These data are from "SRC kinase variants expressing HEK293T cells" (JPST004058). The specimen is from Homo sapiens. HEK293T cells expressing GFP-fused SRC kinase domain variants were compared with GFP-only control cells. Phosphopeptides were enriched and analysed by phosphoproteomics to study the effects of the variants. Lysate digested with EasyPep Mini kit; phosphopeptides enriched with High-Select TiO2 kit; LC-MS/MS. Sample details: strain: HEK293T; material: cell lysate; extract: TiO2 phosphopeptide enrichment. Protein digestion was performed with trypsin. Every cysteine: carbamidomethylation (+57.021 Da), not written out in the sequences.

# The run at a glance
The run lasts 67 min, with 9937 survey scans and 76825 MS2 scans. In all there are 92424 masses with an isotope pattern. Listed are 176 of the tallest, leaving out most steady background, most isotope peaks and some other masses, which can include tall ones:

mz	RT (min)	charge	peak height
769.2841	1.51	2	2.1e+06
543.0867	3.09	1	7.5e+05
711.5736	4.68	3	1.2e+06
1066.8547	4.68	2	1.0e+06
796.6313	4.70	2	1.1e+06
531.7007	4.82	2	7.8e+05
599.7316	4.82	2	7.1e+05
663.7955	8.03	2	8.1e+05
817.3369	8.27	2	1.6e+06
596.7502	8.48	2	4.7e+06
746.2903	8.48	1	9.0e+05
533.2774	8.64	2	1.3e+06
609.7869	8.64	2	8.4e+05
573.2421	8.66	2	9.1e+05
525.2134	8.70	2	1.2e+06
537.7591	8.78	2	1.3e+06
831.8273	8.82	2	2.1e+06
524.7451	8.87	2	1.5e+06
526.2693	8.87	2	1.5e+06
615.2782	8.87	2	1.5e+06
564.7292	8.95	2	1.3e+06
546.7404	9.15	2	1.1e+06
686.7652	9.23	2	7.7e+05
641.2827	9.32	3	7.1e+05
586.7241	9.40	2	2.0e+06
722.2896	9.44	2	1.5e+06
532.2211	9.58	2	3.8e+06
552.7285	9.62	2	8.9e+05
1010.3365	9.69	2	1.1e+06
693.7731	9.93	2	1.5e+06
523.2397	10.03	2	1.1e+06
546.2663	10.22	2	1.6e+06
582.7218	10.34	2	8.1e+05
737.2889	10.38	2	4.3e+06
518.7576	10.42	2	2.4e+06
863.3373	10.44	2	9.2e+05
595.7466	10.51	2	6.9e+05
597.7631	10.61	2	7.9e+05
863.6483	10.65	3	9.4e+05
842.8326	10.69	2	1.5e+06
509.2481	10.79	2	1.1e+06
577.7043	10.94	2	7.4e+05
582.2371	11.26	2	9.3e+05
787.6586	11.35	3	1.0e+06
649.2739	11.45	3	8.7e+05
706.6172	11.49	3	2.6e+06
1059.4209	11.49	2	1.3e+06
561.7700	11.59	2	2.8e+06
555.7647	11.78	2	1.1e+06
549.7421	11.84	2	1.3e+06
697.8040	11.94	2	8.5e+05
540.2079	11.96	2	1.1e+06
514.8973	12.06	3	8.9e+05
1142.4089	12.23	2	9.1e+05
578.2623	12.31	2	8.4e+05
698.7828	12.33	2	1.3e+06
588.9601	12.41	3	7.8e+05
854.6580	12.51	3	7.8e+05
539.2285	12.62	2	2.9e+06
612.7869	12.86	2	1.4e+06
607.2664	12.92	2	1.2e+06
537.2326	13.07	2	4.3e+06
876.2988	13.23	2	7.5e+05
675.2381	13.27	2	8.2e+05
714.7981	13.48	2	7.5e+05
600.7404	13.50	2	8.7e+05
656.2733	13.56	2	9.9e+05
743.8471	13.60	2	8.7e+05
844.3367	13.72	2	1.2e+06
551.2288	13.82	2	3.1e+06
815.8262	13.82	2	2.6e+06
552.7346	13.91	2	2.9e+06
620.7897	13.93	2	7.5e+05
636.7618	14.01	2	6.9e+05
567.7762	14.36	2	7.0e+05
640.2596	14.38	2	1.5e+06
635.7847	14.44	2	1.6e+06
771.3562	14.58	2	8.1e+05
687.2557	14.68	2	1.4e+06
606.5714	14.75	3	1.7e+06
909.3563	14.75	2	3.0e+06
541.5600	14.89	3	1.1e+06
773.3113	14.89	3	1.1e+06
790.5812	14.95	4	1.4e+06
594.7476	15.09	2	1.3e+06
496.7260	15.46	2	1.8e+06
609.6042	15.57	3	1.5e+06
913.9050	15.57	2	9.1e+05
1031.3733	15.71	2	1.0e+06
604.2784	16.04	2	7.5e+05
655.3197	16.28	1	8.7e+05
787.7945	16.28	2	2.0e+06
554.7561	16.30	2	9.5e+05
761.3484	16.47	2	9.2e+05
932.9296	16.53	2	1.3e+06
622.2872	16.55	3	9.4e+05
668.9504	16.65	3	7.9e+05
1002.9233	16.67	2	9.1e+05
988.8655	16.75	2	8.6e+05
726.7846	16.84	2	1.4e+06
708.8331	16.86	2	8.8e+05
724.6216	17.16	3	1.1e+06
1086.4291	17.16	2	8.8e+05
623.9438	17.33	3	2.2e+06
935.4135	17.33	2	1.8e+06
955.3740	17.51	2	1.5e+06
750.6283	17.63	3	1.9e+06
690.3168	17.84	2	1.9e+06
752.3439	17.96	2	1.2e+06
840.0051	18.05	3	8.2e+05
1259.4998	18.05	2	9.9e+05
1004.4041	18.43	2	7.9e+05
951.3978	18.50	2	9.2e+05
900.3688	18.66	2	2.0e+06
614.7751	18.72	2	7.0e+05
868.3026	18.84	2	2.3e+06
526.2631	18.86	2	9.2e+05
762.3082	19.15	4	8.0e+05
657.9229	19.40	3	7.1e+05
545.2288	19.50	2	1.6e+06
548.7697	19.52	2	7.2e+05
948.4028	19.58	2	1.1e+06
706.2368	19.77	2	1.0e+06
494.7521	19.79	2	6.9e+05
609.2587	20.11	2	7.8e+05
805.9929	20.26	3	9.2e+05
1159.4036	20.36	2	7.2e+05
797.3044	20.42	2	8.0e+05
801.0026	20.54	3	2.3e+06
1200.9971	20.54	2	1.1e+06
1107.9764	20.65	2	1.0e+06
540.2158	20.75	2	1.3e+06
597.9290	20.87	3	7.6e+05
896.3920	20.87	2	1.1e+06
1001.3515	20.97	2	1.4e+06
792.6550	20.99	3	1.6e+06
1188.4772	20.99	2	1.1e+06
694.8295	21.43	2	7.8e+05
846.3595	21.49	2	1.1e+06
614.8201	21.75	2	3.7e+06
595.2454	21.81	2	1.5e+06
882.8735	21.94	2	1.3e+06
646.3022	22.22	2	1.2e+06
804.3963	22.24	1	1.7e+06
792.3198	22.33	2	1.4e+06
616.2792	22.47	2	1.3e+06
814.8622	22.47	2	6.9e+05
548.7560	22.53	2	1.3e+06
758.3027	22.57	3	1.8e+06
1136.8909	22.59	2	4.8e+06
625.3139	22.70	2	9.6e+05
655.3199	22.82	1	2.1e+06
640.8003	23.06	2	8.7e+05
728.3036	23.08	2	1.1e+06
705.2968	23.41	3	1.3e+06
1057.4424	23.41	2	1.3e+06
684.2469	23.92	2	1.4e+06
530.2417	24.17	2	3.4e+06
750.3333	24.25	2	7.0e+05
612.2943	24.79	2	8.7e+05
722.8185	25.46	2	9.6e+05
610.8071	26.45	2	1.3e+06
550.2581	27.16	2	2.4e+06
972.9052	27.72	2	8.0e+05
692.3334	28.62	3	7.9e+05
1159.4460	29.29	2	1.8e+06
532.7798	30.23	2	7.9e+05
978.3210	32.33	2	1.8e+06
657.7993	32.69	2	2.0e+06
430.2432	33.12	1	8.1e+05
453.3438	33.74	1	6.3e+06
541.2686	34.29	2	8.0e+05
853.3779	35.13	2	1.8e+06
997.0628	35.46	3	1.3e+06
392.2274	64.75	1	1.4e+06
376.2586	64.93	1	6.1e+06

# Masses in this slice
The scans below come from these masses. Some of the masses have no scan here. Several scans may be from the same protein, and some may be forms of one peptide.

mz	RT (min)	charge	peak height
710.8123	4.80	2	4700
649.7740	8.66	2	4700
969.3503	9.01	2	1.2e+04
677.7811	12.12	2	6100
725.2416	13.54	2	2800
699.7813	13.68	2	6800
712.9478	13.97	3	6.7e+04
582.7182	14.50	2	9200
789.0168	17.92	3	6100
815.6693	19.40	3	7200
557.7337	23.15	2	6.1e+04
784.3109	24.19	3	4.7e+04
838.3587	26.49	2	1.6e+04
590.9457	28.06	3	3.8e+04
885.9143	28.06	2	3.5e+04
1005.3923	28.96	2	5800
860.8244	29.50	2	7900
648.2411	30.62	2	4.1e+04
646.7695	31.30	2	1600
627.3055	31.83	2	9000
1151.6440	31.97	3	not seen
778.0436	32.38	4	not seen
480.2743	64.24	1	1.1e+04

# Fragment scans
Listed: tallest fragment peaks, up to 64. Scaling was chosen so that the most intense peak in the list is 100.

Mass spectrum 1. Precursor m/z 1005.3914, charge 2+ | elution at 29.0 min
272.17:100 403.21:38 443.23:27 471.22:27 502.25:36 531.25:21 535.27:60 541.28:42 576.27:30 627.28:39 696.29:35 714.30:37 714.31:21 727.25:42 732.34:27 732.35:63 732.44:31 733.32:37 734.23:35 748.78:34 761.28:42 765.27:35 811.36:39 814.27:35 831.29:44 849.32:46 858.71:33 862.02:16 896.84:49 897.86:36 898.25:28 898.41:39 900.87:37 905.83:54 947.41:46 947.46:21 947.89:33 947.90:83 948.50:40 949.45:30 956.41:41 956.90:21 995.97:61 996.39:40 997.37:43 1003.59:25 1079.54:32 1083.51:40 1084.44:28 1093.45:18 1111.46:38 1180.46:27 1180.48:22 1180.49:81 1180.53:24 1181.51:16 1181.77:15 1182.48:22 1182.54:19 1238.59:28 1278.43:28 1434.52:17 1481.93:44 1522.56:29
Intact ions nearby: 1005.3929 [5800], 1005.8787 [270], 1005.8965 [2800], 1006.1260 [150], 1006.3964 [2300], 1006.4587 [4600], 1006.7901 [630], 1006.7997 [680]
What each peak is:
272.17 y2
1180.49 y10
732.35 y6
761.28 y13++
956.41 parent-H3PO4++
996.39 parent-H2O++
403.21 y3
576.27 b6
1278.43 b12
471.22 b5-H2O
1180.46 b12-H3PO4
1434.52 y12
Candidate sequences:
#1 SLNSSSSS(ph)PPSS(ph)PTMMPR 40%
#2 SLNSSSS(ph)SPPSS(ph)PTMMPR 25%
#3 SLNSSSSS(ph)PPS(ph)SPTMMPR 15%
#4 SLNSSSS(ph)SPPS(ph)SPTMMPR 10%
The site of the modification is ambiguous.

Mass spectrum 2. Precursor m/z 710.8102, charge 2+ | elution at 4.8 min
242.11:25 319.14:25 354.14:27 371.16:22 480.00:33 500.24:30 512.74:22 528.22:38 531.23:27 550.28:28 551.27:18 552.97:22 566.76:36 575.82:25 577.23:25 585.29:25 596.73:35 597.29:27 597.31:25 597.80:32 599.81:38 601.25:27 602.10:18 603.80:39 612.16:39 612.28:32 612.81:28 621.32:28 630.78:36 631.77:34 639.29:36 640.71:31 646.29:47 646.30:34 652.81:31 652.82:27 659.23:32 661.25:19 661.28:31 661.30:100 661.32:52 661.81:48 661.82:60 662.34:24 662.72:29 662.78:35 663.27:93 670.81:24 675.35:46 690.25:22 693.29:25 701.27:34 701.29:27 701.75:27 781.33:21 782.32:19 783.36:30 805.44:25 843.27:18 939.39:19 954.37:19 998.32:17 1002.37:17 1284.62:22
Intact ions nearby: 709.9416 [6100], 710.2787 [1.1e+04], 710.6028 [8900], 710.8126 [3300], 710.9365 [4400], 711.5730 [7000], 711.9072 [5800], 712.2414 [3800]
What each peak is:
661.82 parent-H3PO4++
354.14 b3
939.39 y8
Candidate sequences:
#1 HSEKS(ph)PPSTENK 55%

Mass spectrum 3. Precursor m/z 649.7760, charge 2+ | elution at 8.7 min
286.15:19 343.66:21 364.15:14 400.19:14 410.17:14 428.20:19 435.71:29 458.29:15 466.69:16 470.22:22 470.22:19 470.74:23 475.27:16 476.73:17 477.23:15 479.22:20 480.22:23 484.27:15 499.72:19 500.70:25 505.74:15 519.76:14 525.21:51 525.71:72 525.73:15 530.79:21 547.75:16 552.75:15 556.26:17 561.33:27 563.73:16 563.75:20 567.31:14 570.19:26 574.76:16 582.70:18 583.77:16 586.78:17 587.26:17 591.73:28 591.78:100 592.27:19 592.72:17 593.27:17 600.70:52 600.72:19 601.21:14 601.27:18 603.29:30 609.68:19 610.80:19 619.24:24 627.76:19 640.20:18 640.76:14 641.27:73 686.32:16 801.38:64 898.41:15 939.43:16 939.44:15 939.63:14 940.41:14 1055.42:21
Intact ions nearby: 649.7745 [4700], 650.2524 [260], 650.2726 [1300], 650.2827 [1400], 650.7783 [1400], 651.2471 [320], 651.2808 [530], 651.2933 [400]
What each peak is:
801.38 y7
603.29 y5
435.71 y8-H3PO4++
1055.42 y9
343.66 y6-H2O++
479.22 y9-H3PO4++
563.73 y10++
686.32 y6-H2O
640.76 parent-H2O++
400.19 b5-H3PO4
Candidate sequences:
#1 ATASS(ph)PTQQDGR 75%
#2 ATAS(ph)SPTQQDGR 15%
The site of the modification is ambiguous.

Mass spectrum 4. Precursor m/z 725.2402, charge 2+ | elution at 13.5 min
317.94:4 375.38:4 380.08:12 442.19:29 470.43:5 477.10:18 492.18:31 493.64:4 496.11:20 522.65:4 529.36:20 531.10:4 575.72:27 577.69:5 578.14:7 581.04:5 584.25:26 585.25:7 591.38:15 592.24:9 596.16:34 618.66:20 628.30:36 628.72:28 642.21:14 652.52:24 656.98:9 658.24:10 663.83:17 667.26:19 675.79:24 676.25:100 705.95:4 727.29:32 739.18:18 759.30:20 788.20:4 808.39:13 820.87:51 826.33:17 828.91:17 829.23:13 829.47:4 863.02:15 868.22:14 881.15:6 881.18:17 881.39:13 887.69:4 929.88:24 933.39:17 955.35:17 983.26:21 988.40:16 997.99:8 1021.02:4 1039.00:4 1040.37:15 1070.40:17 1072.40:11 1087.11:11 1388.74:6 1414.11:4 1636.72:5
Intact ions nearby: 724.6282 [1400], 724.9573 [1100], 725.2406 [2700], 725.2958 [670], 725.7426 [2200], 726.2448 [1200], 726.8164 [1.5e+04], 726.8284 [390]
What each peak is:
676.25 parent-H3PO4++
983.26 b8
477.10 b4-H2O
739.18 b6
826.33 y6
955.35 y7
1070.40 y8
868.22 b7
380.08 b3
Candidate sequences:
#1 PDS(ph)DEDEDYER 98%

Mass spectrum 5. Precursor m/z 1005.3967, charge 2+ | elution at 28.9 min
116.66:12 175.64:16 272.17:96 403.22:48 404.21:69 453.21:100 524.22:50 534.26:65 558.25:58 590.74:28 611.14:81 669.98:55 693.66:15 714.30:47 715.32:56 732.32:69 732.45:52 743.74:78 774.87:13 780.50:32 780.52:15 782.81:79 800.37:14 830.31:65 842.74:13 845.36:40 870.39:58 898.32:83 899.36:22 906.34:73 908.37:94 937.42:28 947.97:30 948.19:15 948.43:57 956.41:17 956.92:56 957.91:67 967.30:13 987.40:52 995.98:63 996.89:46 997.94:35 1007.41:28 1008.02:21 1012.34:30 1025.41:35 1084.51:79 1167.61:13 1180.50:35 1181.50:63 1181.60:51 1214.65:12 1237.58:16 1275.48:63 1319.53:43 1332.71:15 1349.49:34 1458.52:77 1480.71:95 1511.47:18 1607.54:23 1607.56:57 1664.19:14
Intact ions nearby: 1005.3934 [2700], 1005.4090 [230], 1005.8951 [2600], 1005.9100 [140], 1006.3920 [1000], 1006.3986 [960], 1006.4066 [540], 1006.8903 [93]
What each peak is:
272.17 y2
1458.52 b14-H2O
732.32 b8-H3PO4
534.26 y4
830.31 b8
558.25 b6-H3PO4
1607.56 b15
715.32 y6-NH3
403.22 y3
996.89 parent-NH3++
1180.50 y10
590.74 y10++
899.36 y7
956.41 parent-H3PO4++
Candidate sequences:
#1 S(ph)LNSSSSSPPSS(ph)PTMMPR 40%
#2 SLNSS(ph)SSSPPSS(ph)PTMMPR 10%
#3 SLNSSSSS(ph)PPSS(ph)PTMMPR 10%
#4 SLNS(ph)SSSSPPSS(ph)PTMMPR 5%
The site of the modification is ambiguous.

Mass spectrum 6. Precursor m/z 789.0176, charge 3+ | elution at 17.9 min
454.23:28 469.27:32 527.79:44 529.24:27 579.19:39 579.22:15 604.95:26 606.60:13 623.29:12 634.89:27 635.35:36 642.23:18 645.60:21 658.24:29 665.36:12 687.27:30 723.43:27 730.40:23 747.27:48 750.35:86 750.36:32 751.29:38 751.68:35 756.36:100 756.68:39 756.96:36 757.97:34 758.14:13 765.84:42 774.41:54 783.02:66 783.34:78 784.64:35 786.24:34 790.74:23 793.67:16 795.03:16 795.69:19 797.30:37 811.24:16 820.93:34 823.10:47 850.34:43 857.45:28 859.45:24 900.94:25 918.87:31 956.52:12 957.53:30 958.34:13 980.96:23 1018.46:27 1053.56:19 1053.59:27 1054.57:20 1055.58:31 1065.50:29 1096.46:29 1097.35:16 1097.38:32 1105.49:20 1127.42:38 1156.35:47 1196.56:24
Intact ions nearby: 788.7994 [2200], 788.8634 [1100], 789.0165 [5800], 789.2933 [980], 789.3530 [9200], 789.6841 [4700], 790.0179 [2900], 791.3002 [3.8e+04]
What each peak is:
756.36 parent-H3PO4+++
783.34 parent-NH3+++
783.02 parent-H2O+++
918.87 b17++
1065.50 y21-H3PO4++
857.45 y8
454.23 int(PVQE)
1105.49 y21-H2O++
1053.56 y10
642.23 b6-H3PO4
811.24 b7
1097.35 b10
956.52 y9
Candidate sequences:
#1 HTSCS(ph)SAGNDSKPVQEAPSVAR 30%
#2 HT(ph)SCSSAGNDSKPVQEAPSVAR 20%
#3 HTS(ph)CSSAGNDSKPVQEAPSVAR 20%
#4 HTSCSS(ph)AGNDSKPVQEAPSVAR 20%
The site of the modification is ambiguous.

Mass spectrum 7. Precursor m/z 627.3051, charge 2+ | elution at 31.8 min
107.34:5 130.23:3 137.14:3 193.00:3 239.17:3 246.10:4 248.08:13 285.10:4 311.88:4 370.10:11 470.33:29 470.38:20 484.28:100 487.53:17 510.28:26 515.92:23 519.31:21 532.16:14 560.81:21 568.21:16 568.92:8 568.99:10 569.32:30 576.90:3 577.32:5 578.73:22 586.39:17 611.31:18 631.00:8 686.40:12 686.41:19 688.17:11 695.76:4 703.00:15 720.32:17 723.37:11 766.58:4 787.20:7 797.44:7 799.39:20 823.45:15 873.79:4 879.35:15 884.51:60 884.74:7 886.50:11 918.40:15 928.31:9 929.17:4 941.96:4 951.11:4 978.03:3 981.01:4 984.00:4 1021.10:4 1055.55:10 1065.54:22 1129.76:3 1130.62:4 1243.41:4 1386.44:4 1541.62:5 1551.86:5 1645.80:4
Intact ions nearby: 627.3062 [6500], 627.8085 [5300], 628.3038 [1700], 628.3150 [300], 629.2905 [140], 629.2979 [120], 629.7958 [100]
What each peak is:
484.28 y9-H3PO4++
884.51 y8
470.33 y4
1065.54 y9
799.39 b8-H3PO4
686.41 y6
568.21 b5
879.35 b8-H2O
370.10 b3
Candidate sequences:
#1 TST(ph)PTTDLPIK 90%

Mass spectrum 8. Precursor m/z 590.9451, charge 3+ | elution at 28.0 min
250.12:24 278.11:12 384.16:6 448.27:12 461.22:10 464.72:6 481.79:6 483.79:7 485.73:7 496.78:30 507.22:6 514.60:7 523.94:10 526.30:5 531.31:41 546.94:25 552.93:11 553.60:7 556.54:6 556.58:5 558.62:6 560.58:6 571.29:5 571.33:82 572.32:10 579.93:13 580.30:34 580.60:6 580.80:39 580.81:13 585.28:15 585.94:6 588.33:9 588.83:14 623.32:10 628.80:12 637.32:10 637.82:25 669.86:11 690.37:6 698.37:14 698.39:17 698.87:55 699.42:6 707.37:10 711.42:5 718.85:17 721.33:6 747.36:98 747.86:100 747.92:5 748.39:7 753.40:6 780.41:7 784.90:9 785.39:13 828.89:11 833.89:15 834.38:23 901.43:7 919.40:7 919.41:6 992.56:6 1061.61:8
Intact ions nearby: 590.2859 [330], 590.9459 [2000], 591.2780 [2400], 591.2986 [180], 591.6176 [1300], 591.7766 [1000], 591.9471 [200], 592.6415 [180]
What each peak is:
747.86 y13++ iso1
747.36 y13++
571.33 y5
531.31 y10-H3PO4++
580.80 y10++ iso1
580.30 y10++
250.12 a2
718.85 y12++
585.28 parent-NH3+++
588.83 y11-H3PO4++ iso1
698.37 y13-H3PO4++
448.27 y8++
278.11 b2
628.80 y11-NH3++
669.86 y12-H3PO4++
828.89 y14++
637.32 y11++
588.33 y11-H3PO4++
1061.61 y10-H3PO4
699.42 y6
571.29 y10-H2O++
Candidate sequences:
#1 NYGYNPS(ph)PVKPEGLR 99%

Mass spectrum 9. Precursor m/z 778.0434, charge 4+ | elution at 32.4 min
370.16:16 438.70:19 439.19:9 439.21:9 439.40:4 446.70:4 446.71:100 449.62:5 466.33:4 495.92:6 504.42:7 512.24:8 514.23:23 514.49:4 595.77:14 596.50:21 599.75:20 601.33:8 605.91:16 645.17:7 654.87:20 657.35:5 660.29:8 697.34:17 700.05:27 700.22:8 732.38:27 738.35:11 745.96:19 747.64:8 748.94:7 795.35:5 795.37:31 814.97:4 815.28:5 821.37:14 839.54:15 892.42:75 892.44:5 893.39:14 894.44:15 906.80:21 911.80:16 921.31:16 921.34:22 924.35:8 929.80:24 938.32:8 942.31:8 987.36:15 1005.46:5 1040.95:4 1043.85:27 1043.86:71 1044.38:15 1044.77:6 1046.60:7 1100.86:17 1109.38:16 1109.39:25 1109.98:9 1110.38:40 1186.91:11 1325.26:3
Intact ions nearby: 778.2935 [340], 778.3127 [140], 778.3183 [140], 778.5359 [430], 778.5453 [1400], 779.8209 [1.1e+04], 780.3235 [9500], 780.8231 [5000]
What each peak is:
446.71 y8++
892.42 y8
795.37 y7
1043.85 b17++
929.80 b15++
1100.86 b18-NH3++
1109.38 b18++
738.35 y6
942.31 b8
512.24 y9++
1005.46 y9-H2O
Candidate sequences:
#1 DHNSEDEDEDKY(ph)ADDIDMPGQNFDSK 60%

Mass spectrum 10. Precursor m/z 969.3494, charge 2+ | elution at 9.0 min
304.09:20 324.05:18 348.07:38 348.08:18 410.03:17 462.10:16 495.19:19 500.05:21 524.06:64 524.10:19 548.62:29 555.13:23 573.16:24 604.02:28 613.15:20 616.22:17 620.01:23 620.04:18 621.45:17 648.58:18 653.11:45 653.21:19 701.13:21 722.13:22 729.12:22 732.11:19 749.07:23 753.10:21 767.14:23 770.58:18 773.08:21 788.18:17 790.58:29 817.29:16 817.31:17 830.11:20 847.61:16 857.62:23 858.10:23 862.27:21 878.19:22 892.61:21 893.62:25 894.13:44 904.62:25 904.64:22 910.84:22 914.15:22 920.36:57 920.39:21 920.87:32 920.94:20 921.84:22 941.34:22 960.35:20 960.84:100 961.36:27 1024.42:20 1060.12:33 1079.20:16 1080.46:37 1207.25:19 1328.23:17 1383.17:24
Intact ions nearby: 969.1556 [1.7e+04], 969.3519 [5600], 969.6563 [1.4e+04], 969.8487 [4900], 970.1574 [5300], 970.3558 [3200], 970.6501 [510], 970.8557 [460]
What each peak is:
960.84 parent-NH3++
920.36 parent-H3PO4++
1080.46 y12
960.35 parent-H2O++
817.29 b11-H3PO4
Candidate sequences:
#1 SGGSGGCS(ph)GAGGASNCGTGSGR 25%
#2 S(ph)GGSGGCSGAGGASNCGTGSGR 25%
#3 SGGS(ph)GGCSGAGGASNCGTGSGR 5%
The site of the modification is ambiguous.

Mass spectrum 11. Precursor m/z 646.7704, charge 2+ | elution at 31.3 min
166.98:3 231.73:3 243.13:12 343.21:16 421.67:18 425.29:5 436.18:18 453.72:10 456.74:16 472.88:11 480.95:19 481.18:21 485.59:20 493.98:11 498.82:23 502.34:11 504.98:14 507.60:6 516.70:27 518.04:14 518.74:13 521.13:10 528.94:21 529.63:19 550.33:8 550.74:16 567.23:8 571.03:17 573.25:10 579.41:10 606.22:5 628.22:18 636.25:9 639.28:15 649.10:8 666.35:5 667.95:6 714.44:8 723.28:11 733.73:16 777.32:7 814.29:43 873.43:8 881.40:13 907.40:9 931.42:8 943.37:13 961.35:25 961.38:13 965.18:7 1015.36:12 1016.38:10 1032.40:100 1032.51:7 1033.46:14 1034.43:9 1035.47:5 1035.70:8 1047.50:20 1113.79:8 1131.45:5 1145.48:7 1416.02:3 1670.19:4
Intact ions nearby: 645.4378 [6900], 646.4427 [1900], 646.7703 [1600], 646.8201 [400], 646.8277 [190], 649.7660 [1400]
What each peak is:
1032.40 b9
814.29 b7
516.70 b9++
961.35 b8
481.18 b8++
1047.50 b10-H3PO4
343.21 b3
639.28 y5
943.37 b8-H2O
1015.36 b9-NH3
243.13 y2-H2O
573.25 b10++
636.25 b6-H2O
567.23 b5
1145.48 b10
Candidate sequences:
#1 RVSS(ph)GSCFALE 80%
#2 RVS(ph)SGSCFALE 15%
The site of the modification is ambiguous.

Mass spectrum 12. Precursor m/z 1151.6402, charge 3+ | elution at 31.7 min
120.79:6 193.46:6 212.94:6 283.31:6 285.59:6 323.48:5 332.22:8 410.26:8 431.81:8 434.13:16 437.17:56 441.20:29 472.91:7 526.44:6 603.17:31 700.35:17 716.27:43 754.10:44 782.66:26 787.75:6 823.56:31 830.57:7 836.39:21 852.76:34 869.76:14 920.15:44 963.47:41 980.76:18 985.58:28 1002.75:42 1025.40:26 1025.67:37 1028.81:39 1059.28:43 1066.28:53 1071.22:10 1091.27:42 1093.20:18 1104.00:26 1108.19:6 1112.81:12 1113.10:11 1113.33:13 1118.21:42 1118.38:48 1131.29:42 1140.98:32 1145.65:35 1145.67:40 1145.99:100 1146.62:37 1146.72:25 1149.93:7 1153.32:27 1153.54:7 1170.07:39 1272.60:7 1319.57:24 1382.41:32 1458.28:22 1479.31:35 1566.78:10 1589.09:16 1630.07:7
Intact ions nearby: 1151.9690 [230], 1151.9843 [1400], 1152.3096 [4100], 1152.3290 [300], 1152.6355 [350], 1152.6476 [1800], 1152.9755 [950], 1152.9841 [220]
What each peak is: -
Candidate sequences: no reliable match

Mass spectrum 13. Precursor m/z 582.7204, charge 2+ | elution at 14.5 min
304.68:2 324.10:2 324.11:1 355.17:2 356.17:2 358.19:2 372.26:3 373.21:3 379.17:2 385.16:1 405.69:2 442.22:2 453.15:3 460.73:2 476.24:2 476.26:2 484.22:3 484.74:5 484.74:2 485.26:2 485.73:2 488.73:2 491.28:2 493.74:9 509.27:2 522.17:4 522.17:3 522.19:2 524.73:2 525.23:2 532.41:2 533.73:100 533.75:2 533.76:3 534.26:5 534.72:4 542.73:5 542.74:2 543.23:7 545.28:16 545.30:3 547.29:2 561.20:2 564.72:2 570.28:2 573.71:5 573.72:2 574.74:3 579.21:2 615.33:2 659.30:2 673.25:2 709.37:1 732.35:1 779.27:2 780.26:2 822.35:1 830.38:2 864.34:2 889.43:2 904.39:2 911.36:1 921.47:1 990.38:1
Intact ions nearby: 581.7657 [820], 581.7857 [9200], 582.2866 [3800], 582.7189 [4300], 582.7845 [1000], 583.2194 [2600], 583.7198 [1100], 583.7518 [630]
What each peak is:
533.73 parent-H3PO4++
545.28 y4
573.71 parent-H2O++
522.17 b4-H3PO4
453.15 b3
779.27 b6-H3PO4
355.17 b3-H3PO4
324.11 b2
Candidate sequences:
#1 RS(ph)ES(ph)PCLR 98%

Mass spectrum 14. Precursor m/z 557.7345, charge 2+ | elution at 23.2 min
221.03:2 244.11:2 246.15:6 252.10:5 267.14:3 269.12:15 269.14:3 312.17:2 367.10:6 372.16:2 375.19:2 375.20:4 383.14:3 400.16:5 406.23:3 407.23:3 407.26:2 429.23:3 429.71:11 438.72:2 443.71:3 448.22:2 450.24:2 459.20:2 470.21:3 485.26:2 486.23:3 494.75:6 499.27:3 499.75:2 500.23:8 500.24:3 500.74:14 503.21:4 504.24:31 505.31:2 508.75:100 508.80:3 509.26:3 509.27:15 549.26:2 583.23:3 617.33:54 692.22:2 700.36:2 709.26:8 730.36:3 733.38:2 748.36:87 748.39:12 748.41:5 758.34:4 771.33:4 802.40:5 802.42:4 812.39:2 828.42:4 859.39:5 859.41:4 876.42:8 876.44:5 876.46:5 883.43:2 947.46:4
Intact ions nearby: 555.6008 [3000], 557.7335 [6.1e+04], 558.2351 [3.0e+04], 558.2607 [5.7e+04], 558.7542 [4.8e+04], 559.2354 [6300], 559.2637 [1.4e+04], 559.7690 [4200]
What each peak is:
508.75 parent-H3PO4++
748.36 y6
617.33 y5
504.24 y4
269.12 b3-H3PO4
429.71 y7-H2O++
876.42 y7
367.10 b3
246.15 y2
859.39 y7-NH3
400.16 b4-H3PO4
947.46 y8
375.20 y3
771.33 b7-H3PO4
503.21 int(MLEE)
486.23 y4-H2O
730.36 y6-H2O
438.72 y7++
244.11 y4-NH3++
221.03 b2-H2O
Candidate sequences:
#1 S(ph)AQMLEEAR 99%

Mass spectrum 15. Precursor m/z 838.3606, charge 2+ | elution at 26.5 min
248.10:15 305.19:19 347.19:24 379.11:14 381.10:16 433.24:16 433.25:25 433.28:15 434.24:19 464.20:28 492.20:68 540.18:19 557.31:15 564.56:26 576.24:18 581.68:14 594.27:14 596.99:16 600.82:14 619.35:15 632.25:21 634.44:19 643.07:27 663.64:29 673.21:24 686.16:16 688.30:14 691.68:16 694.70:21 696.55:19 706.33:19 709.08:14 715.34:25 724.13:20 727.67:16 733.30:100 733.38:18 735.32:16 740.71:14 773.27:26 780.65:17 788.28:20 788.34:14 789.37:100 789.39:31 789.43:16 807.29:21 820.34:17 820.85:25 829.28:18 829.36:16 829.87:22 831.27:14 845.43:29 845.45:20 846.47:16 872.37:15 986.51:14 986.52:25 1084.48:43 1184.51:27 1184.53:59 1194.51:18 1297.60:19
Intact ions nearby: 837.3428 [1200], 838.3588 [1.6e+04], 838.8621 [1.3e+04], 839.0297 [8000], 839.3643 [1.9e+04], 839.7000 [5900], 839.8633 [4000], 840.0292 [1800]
What each peak is:
789.37 parent-H3PO4++
733.30 b7-H3PO4
492.20 b4
845.43 y8
464.20 a4
1184.51 y11
673.21 b5
829.87 parent-H2O++ iso1
632.25 b6-H3PO4
1297.60 y12
433.24 y4
829.36 parent-H2O++
831.27 b7
379.11 b3
Candidate sequences:
#1 SCMLT(ph)GTPESVQSAK 65%
#2 SCMLTGT(ph)PESVQSAK 20%
The site of the modification is ambiguous.

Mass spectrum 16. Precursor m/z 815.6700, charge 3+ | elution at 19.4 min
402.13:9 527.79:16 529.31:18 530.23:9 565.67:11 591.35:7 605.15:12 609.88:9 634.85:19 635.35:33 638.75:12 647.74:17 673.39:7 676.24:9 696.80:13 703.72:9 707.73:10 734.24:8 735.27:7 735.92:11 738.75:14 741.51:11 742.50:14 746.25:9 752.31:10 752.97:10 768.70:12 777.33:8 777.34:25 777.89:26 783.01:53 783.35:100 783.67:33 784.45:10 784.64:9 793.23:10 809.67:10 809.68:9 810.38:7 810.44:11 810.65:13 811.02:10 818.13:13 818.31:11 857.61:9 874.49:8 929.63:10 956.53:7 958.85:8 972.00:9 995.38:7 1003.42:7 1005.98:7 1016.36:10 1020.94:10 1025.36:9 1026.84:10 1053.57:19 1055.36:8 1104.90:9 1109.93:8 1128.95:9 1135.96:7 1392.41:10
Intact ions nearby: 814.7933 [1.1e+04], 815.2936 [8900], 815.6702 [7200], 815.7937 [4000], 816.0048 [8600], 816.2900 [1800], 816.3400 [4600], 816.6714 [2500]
What each peak is:
783.35 parent-H3PO4+++ iso1
783.01 parent-H3PO4+++
777.89 y15++
634.85 y12++
1053.57 y10
529.31 y5
647.74 b12-H3PO4++
793.23 b7-H3PO4
1392.41 b12
809.67 parent-H2O+++
958.85 b17++
591.35 y11++
1135.96 b21++
956.53 y9
Candidate sequences:
#1 HTS(ph)CS(ph)SAGNDSKPVQEAPSVAR 15%
#2 HT(ph)SCS(ph)SAGNDSKPVQEAPSVAR 15%
#3 HT(ph)S(ph)CSSAGNDSKPVQEAPSVAR 15%
#4 HTSCS(ph)S(ph)AGNDSKPVQEAPSVAR 15%
The site of the modification is ambiguous.

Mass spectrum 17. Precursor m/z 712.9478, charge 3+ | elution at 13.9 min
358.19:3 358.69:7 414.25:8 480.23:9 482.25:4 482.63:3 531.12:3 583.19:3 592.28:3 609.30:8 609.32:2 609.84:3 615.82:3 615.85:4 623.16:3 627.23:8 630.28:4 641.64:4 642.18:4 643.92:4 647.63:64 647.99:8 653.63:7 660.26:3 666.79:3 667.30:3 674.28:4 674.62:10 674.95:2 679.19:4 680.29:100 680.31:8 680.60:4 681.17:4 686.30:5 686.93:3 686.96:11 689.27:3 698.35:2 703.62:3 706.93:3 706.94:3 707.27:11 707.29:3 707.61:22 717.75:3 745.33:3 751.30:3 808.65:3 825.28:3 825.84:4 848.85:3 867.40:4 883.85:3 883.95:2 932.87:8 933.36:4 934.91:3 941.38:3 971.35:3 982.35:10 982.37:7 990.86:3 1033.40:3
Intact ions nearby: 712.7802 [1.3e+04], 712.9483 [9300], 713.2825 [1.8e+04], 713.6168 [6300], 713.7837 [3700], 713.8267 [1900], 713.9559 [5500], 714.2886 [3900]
What each peak is:
680.29 parent-H3PO4+++
707.61 parent-NH3+++ iso1
707.27 parent-NH3+++
480.23 y8++
932.87 b17-H3PO4++
627.23 y15+++
414.25 b4
689.27 y17+++
707.29 b7-H3PO4
666.79 y11++
358.19 y6++
660.26 y16+++
825.28 y13-NH3++
706.94 parent-H2O+++
1033.40 y17++
698.35 y6-NH3
Candidate sequences:
#1 ASVRGS(ph)S(ph)EEDEDARTPDR 55%
#2 AS(ph)VRGSS(ph)EEDEDARTPDR 20%
#3 AS(ph)VRGS(ph)SEEDEDARTPDR 10%
The site of the modification is ambiguous.

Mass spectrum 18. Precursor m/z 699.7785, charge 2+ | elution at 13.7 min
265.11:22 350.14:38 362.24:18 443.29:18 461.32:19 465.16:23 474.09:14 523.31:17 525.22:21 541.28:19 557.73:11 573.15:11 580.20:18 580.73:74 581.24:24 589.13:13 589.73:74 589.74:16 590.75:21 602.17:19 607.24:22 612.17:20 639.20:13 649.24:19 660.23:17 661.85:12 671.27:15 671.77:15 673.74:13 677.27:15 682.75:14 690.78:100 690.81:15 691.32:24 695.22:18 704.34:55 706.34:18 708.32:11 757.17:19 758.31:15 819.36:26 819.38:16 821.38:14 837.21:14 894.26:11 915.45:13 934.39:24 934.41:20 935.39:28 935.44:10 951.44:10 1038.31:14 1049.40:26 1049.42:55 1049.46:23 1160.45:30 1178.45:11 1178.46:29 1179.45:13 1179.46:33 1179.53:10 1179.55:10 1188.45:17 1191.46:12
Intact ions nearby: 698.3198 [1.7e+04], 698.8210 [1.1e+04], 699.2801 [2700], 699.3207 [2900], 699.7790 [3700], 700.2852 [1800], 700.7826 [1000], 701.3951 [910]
What each peak is:
690.78 parent-H2O++
589.73 y9++
580.73 y9-H2O++
704.34 y5
1049.42 y8
350.14 b3
1179.46 y9 iso1
1160.45 y9-H2O
1178.46 y9
819.36 y6
934.39 y7
465.16 b4
525.22 y8++
362.24 y3
580.20 b5
443.29 y4-H2O
695.22 b6
671.77 y10++ iso1
671.27 y10++
474.09 int(DDY(ph))
Candidate sequences:
#1 GYEDDDY(ph)VSKK 98%

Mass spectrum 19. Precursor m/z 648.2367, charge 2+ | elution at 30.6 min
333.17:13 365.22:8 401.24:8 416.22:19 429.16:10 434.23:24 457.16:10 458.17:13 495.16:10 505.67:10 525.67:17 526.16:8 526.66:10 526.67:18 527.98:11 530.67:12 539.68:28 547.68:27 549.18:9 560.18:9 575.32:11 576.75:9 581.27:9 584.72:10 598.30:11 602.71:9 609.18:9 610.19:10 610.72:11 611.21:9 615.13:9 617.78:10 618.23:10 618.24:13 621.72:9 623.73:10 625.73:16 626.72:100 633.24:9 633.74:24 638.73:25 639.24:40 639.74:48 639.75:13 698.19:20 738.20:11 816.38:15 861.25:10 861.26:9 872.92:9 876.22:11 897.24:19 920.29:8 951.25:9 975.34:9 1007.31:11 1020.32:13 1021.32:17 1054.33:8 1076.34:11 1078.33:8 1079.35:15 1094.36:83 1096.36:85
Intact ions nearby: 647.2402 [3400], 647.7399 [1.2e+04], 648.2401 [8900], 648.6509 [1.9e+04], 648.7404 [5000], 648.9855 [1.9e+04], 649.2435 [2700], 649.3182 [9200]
What each peak is: -
Candidate sequences: none found

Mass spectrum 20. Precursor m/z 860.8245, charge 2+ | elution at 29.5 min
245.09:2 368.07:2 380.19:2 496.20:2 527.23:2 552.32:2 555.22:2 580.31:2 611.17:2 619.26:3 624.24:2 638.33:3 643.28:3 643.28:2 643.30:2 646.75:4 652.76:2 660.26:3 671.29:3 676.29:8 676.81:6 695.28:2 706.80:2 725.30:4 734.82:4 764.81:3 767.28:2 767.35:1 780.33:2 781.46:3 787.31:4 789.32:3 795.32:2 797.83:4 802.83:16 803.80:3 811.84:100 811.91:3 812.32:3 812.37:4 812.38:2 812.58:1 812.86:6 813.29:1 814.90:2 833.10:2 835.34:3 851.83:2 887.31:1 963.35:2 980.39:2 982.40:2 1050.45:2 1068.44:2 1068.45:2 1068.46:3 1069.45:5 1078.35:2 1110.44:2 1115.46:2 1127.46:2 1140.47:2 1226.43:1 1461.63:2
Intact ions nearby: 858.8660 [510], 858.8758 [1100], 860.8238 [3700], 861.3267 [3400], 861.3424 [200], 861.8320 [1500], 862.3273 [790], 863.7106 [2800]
What each peak is:
811.84 parent-H3PO4++
676.29 y11++
725.30 y12-NH3++
619.26 y10-NH3++
980.39 b9-H3PO4
555.22 b5-H3PO4
780.33 y6
1068.45 y9
851.83 parent-H2O++
1078.35 b9
1050.45 y9-H2O
1127.46 b10-H3PO4
643.28 y5
Candidate sequences:
#1 S(ph)SDPWSNSHFPHEN 55%
#2 SS(ph)DPWSNSHFPHEN 35%
The site of the modification is ambiguous.

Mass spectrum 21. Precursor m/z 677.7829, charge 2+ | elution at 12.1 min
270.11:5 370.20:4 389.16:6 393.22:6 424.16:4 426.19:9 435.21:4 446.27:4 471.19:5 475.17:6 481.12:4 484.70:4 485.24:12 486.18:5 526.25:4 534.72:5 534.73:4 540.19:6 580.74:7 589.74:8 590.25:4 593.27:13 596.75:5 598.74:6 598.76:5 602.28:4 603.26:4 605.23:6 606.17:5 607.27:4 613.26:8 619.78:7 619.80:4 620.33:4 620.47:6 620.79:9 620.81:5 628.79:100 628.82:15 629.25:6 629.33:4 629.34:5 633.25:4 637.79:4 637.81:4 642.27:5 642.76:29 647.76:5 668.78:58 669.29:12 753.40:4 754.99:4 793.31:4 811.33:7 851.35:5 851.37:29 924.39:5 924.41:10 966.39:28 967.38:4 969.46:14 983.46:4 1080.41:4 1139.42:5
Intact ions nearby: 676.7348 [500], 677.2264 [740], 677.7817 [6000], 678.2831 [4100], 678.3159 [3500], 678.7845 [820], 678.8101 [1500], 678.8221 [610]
What each peak is:
628.79 parent-H3PO4++
668.78 parent-H2O++
851.37 y7
966.39 y8
969.46 y9-H3PO4
593.27 y11-H3PO4++
485.24 y9-H3PO4++
924.41 b9-H3PO4
426.19 y7++
589.74 y10-H2O++
613.26 y5
811.33 b8-H3PO4
598.74 y10++
605.23 b6
475.17 int(HS(ph)IG)
389.16 b4
486.18 b5-H2O
642.27 y11++
270.11 b3-H2O
446.27 y4
633.25 y11-H2O++
753.40 y7-H3PO4
Candidate sequences:
#1 ASETDTHS(ph)IGEK 95%

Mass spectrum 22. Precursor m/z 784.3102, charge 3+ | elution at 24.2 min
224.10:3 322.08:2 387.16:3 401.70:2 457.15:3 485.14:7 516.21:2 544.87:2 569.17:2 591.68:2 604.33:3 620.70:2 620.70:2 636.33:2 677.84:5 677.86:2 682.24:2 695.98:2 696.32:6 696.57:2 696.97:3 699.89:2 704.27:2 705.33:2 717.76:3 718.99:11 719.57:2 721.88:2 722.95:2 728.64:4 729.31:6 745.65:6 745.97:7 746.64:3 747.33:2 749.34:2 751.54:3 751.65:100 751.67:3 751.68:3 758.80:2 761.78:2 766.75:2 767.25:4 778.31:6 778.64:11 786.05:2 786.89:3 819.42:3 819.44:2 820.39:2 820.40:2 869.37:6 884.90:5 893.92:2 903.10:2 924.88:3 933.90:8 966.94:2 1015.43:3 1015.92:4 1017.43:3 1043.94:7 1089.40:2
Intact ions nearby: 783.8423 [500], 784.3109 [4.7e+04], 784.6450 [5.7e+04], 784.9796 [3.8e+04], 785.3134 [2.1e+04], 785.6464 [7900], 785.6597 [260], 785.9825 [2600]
What each peak is:
751.65 parent-H3PO4+++
778.64 parent-NH3+++
933.90 y15++
1043.94 y17++
485.14 b4
778.31 parent-H2O+++
869.37 y14++
677.84 y11++
884.90 y15-H3PO4++
728.64 y18+++
767.25 b12++ iso1
924.88 y15-H2O++
819.42 y7
387.16 b4-H3PO4
717.76 b12-H3PO4++
604.33 y5
1015.43 y16++
457.15 a4
766.75 b12++
401.70 y7-NH3++
820.39 y14-H3PO4++
620.70 b10++
516.21 b5-H3PO4
322.08 b3
Candidate sequences:
#1 S(ph)PGYES(ph)ESSRYESQNTELK 40%
#2 S(ph)PGYESES(ph)SRYESQNTELK 40%
#3 S(ph)PGYESESS(ph)RYESQNTELK 5%
The site of the modification is ambiguous.

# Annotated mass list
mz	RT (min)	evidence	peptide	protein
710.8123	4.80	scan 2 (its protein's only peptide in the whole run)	HSEKS(ph)PPSTENK (uncertain)	C16orf87, if the peptide is right (rests on one peptide)
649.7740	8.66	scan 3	ATASS(ph)PTQQDGR (site uncertain)	CEP250
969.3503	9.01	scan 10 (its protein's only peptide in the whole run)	SGGSGGCS(ph)GAGGASNCGTGSGR (only a guess)	SPCS2, if the peptide is right (rests on one peptide)
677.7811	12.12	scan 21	ASETDTHS(ph)IGEK	BNIP3
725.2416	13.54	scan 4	PDS(ph)DEDEDYER	RBM17
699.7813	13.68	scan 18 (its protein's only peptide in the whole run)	GYEDDDY(ph)VSKK	CCNH (rests on one peptide)
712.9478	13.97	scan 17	ASVRGS(ph)S(ph)EEDEDARTPDR (site uncertain)	LEMD2
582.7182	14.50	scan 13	RS(ph)ES(ph)PCLR	SATB2
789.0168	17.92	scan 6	HTSCS(ph)SAGNDSKPVQEAPSVAR (site uncertain)	STIM2
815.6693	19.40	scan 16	HTS(ph)CS(ph)SAGNDSKPVQEAPSVAR (only a guess)	STIM2, if the peptide is right
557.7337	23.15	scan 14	S(ph)AQMLEEAR	ERC1
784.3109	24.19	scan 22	S(ph)PGYES(ph)ESSRYESQNTELK (site uncertain)	ZNF768
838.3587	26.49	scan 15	SCMLT(ph)GTPESVQSAK (site uncertain)	FUBP1
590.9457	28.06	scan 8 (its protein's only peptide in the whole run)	NYGYNPS(ph)PVKPEGLR	SETDB1 (rests on one peptide)
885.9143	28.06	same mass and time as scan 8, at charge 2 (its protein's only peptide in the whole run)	NYGYNPS(ph)PVKPEGLR	SETDB1 (rests on one peptide)
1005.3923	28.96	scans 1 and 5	S(ph)LNSSSSSPPSS(ph)PTMMPR (only a guess)	MAP3K21, if the peptide is right
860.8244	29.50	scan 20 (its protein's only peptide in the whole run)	S(ph)SDPWSNSHFPHEN (site uncertain)	TMEM131 (rests on one peptide)
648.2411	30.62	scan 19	not assigned	-
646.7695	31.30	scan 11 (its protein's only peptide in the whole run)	RVSS(ph)GSCFALE (site uncertain)	MTCH1 (rests on one peptide)
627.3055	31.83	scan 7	TST(ph)PTTDLPIK	SATB2
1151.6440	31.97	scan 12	not assigned	-
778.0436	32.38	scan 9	DHNSEDEDEDKY(ph)ADDIDMPGQNFDSK (uncertain)	SLU7, if the peptide is right
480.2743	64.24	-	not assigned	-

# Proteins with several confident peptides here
- Scans 7 and 13: 2 peptides of DNA-binding protein SATB2 (SATB2, Q9UPW6). These scans cover residues 4-11 and 465-475 of its 733 residues.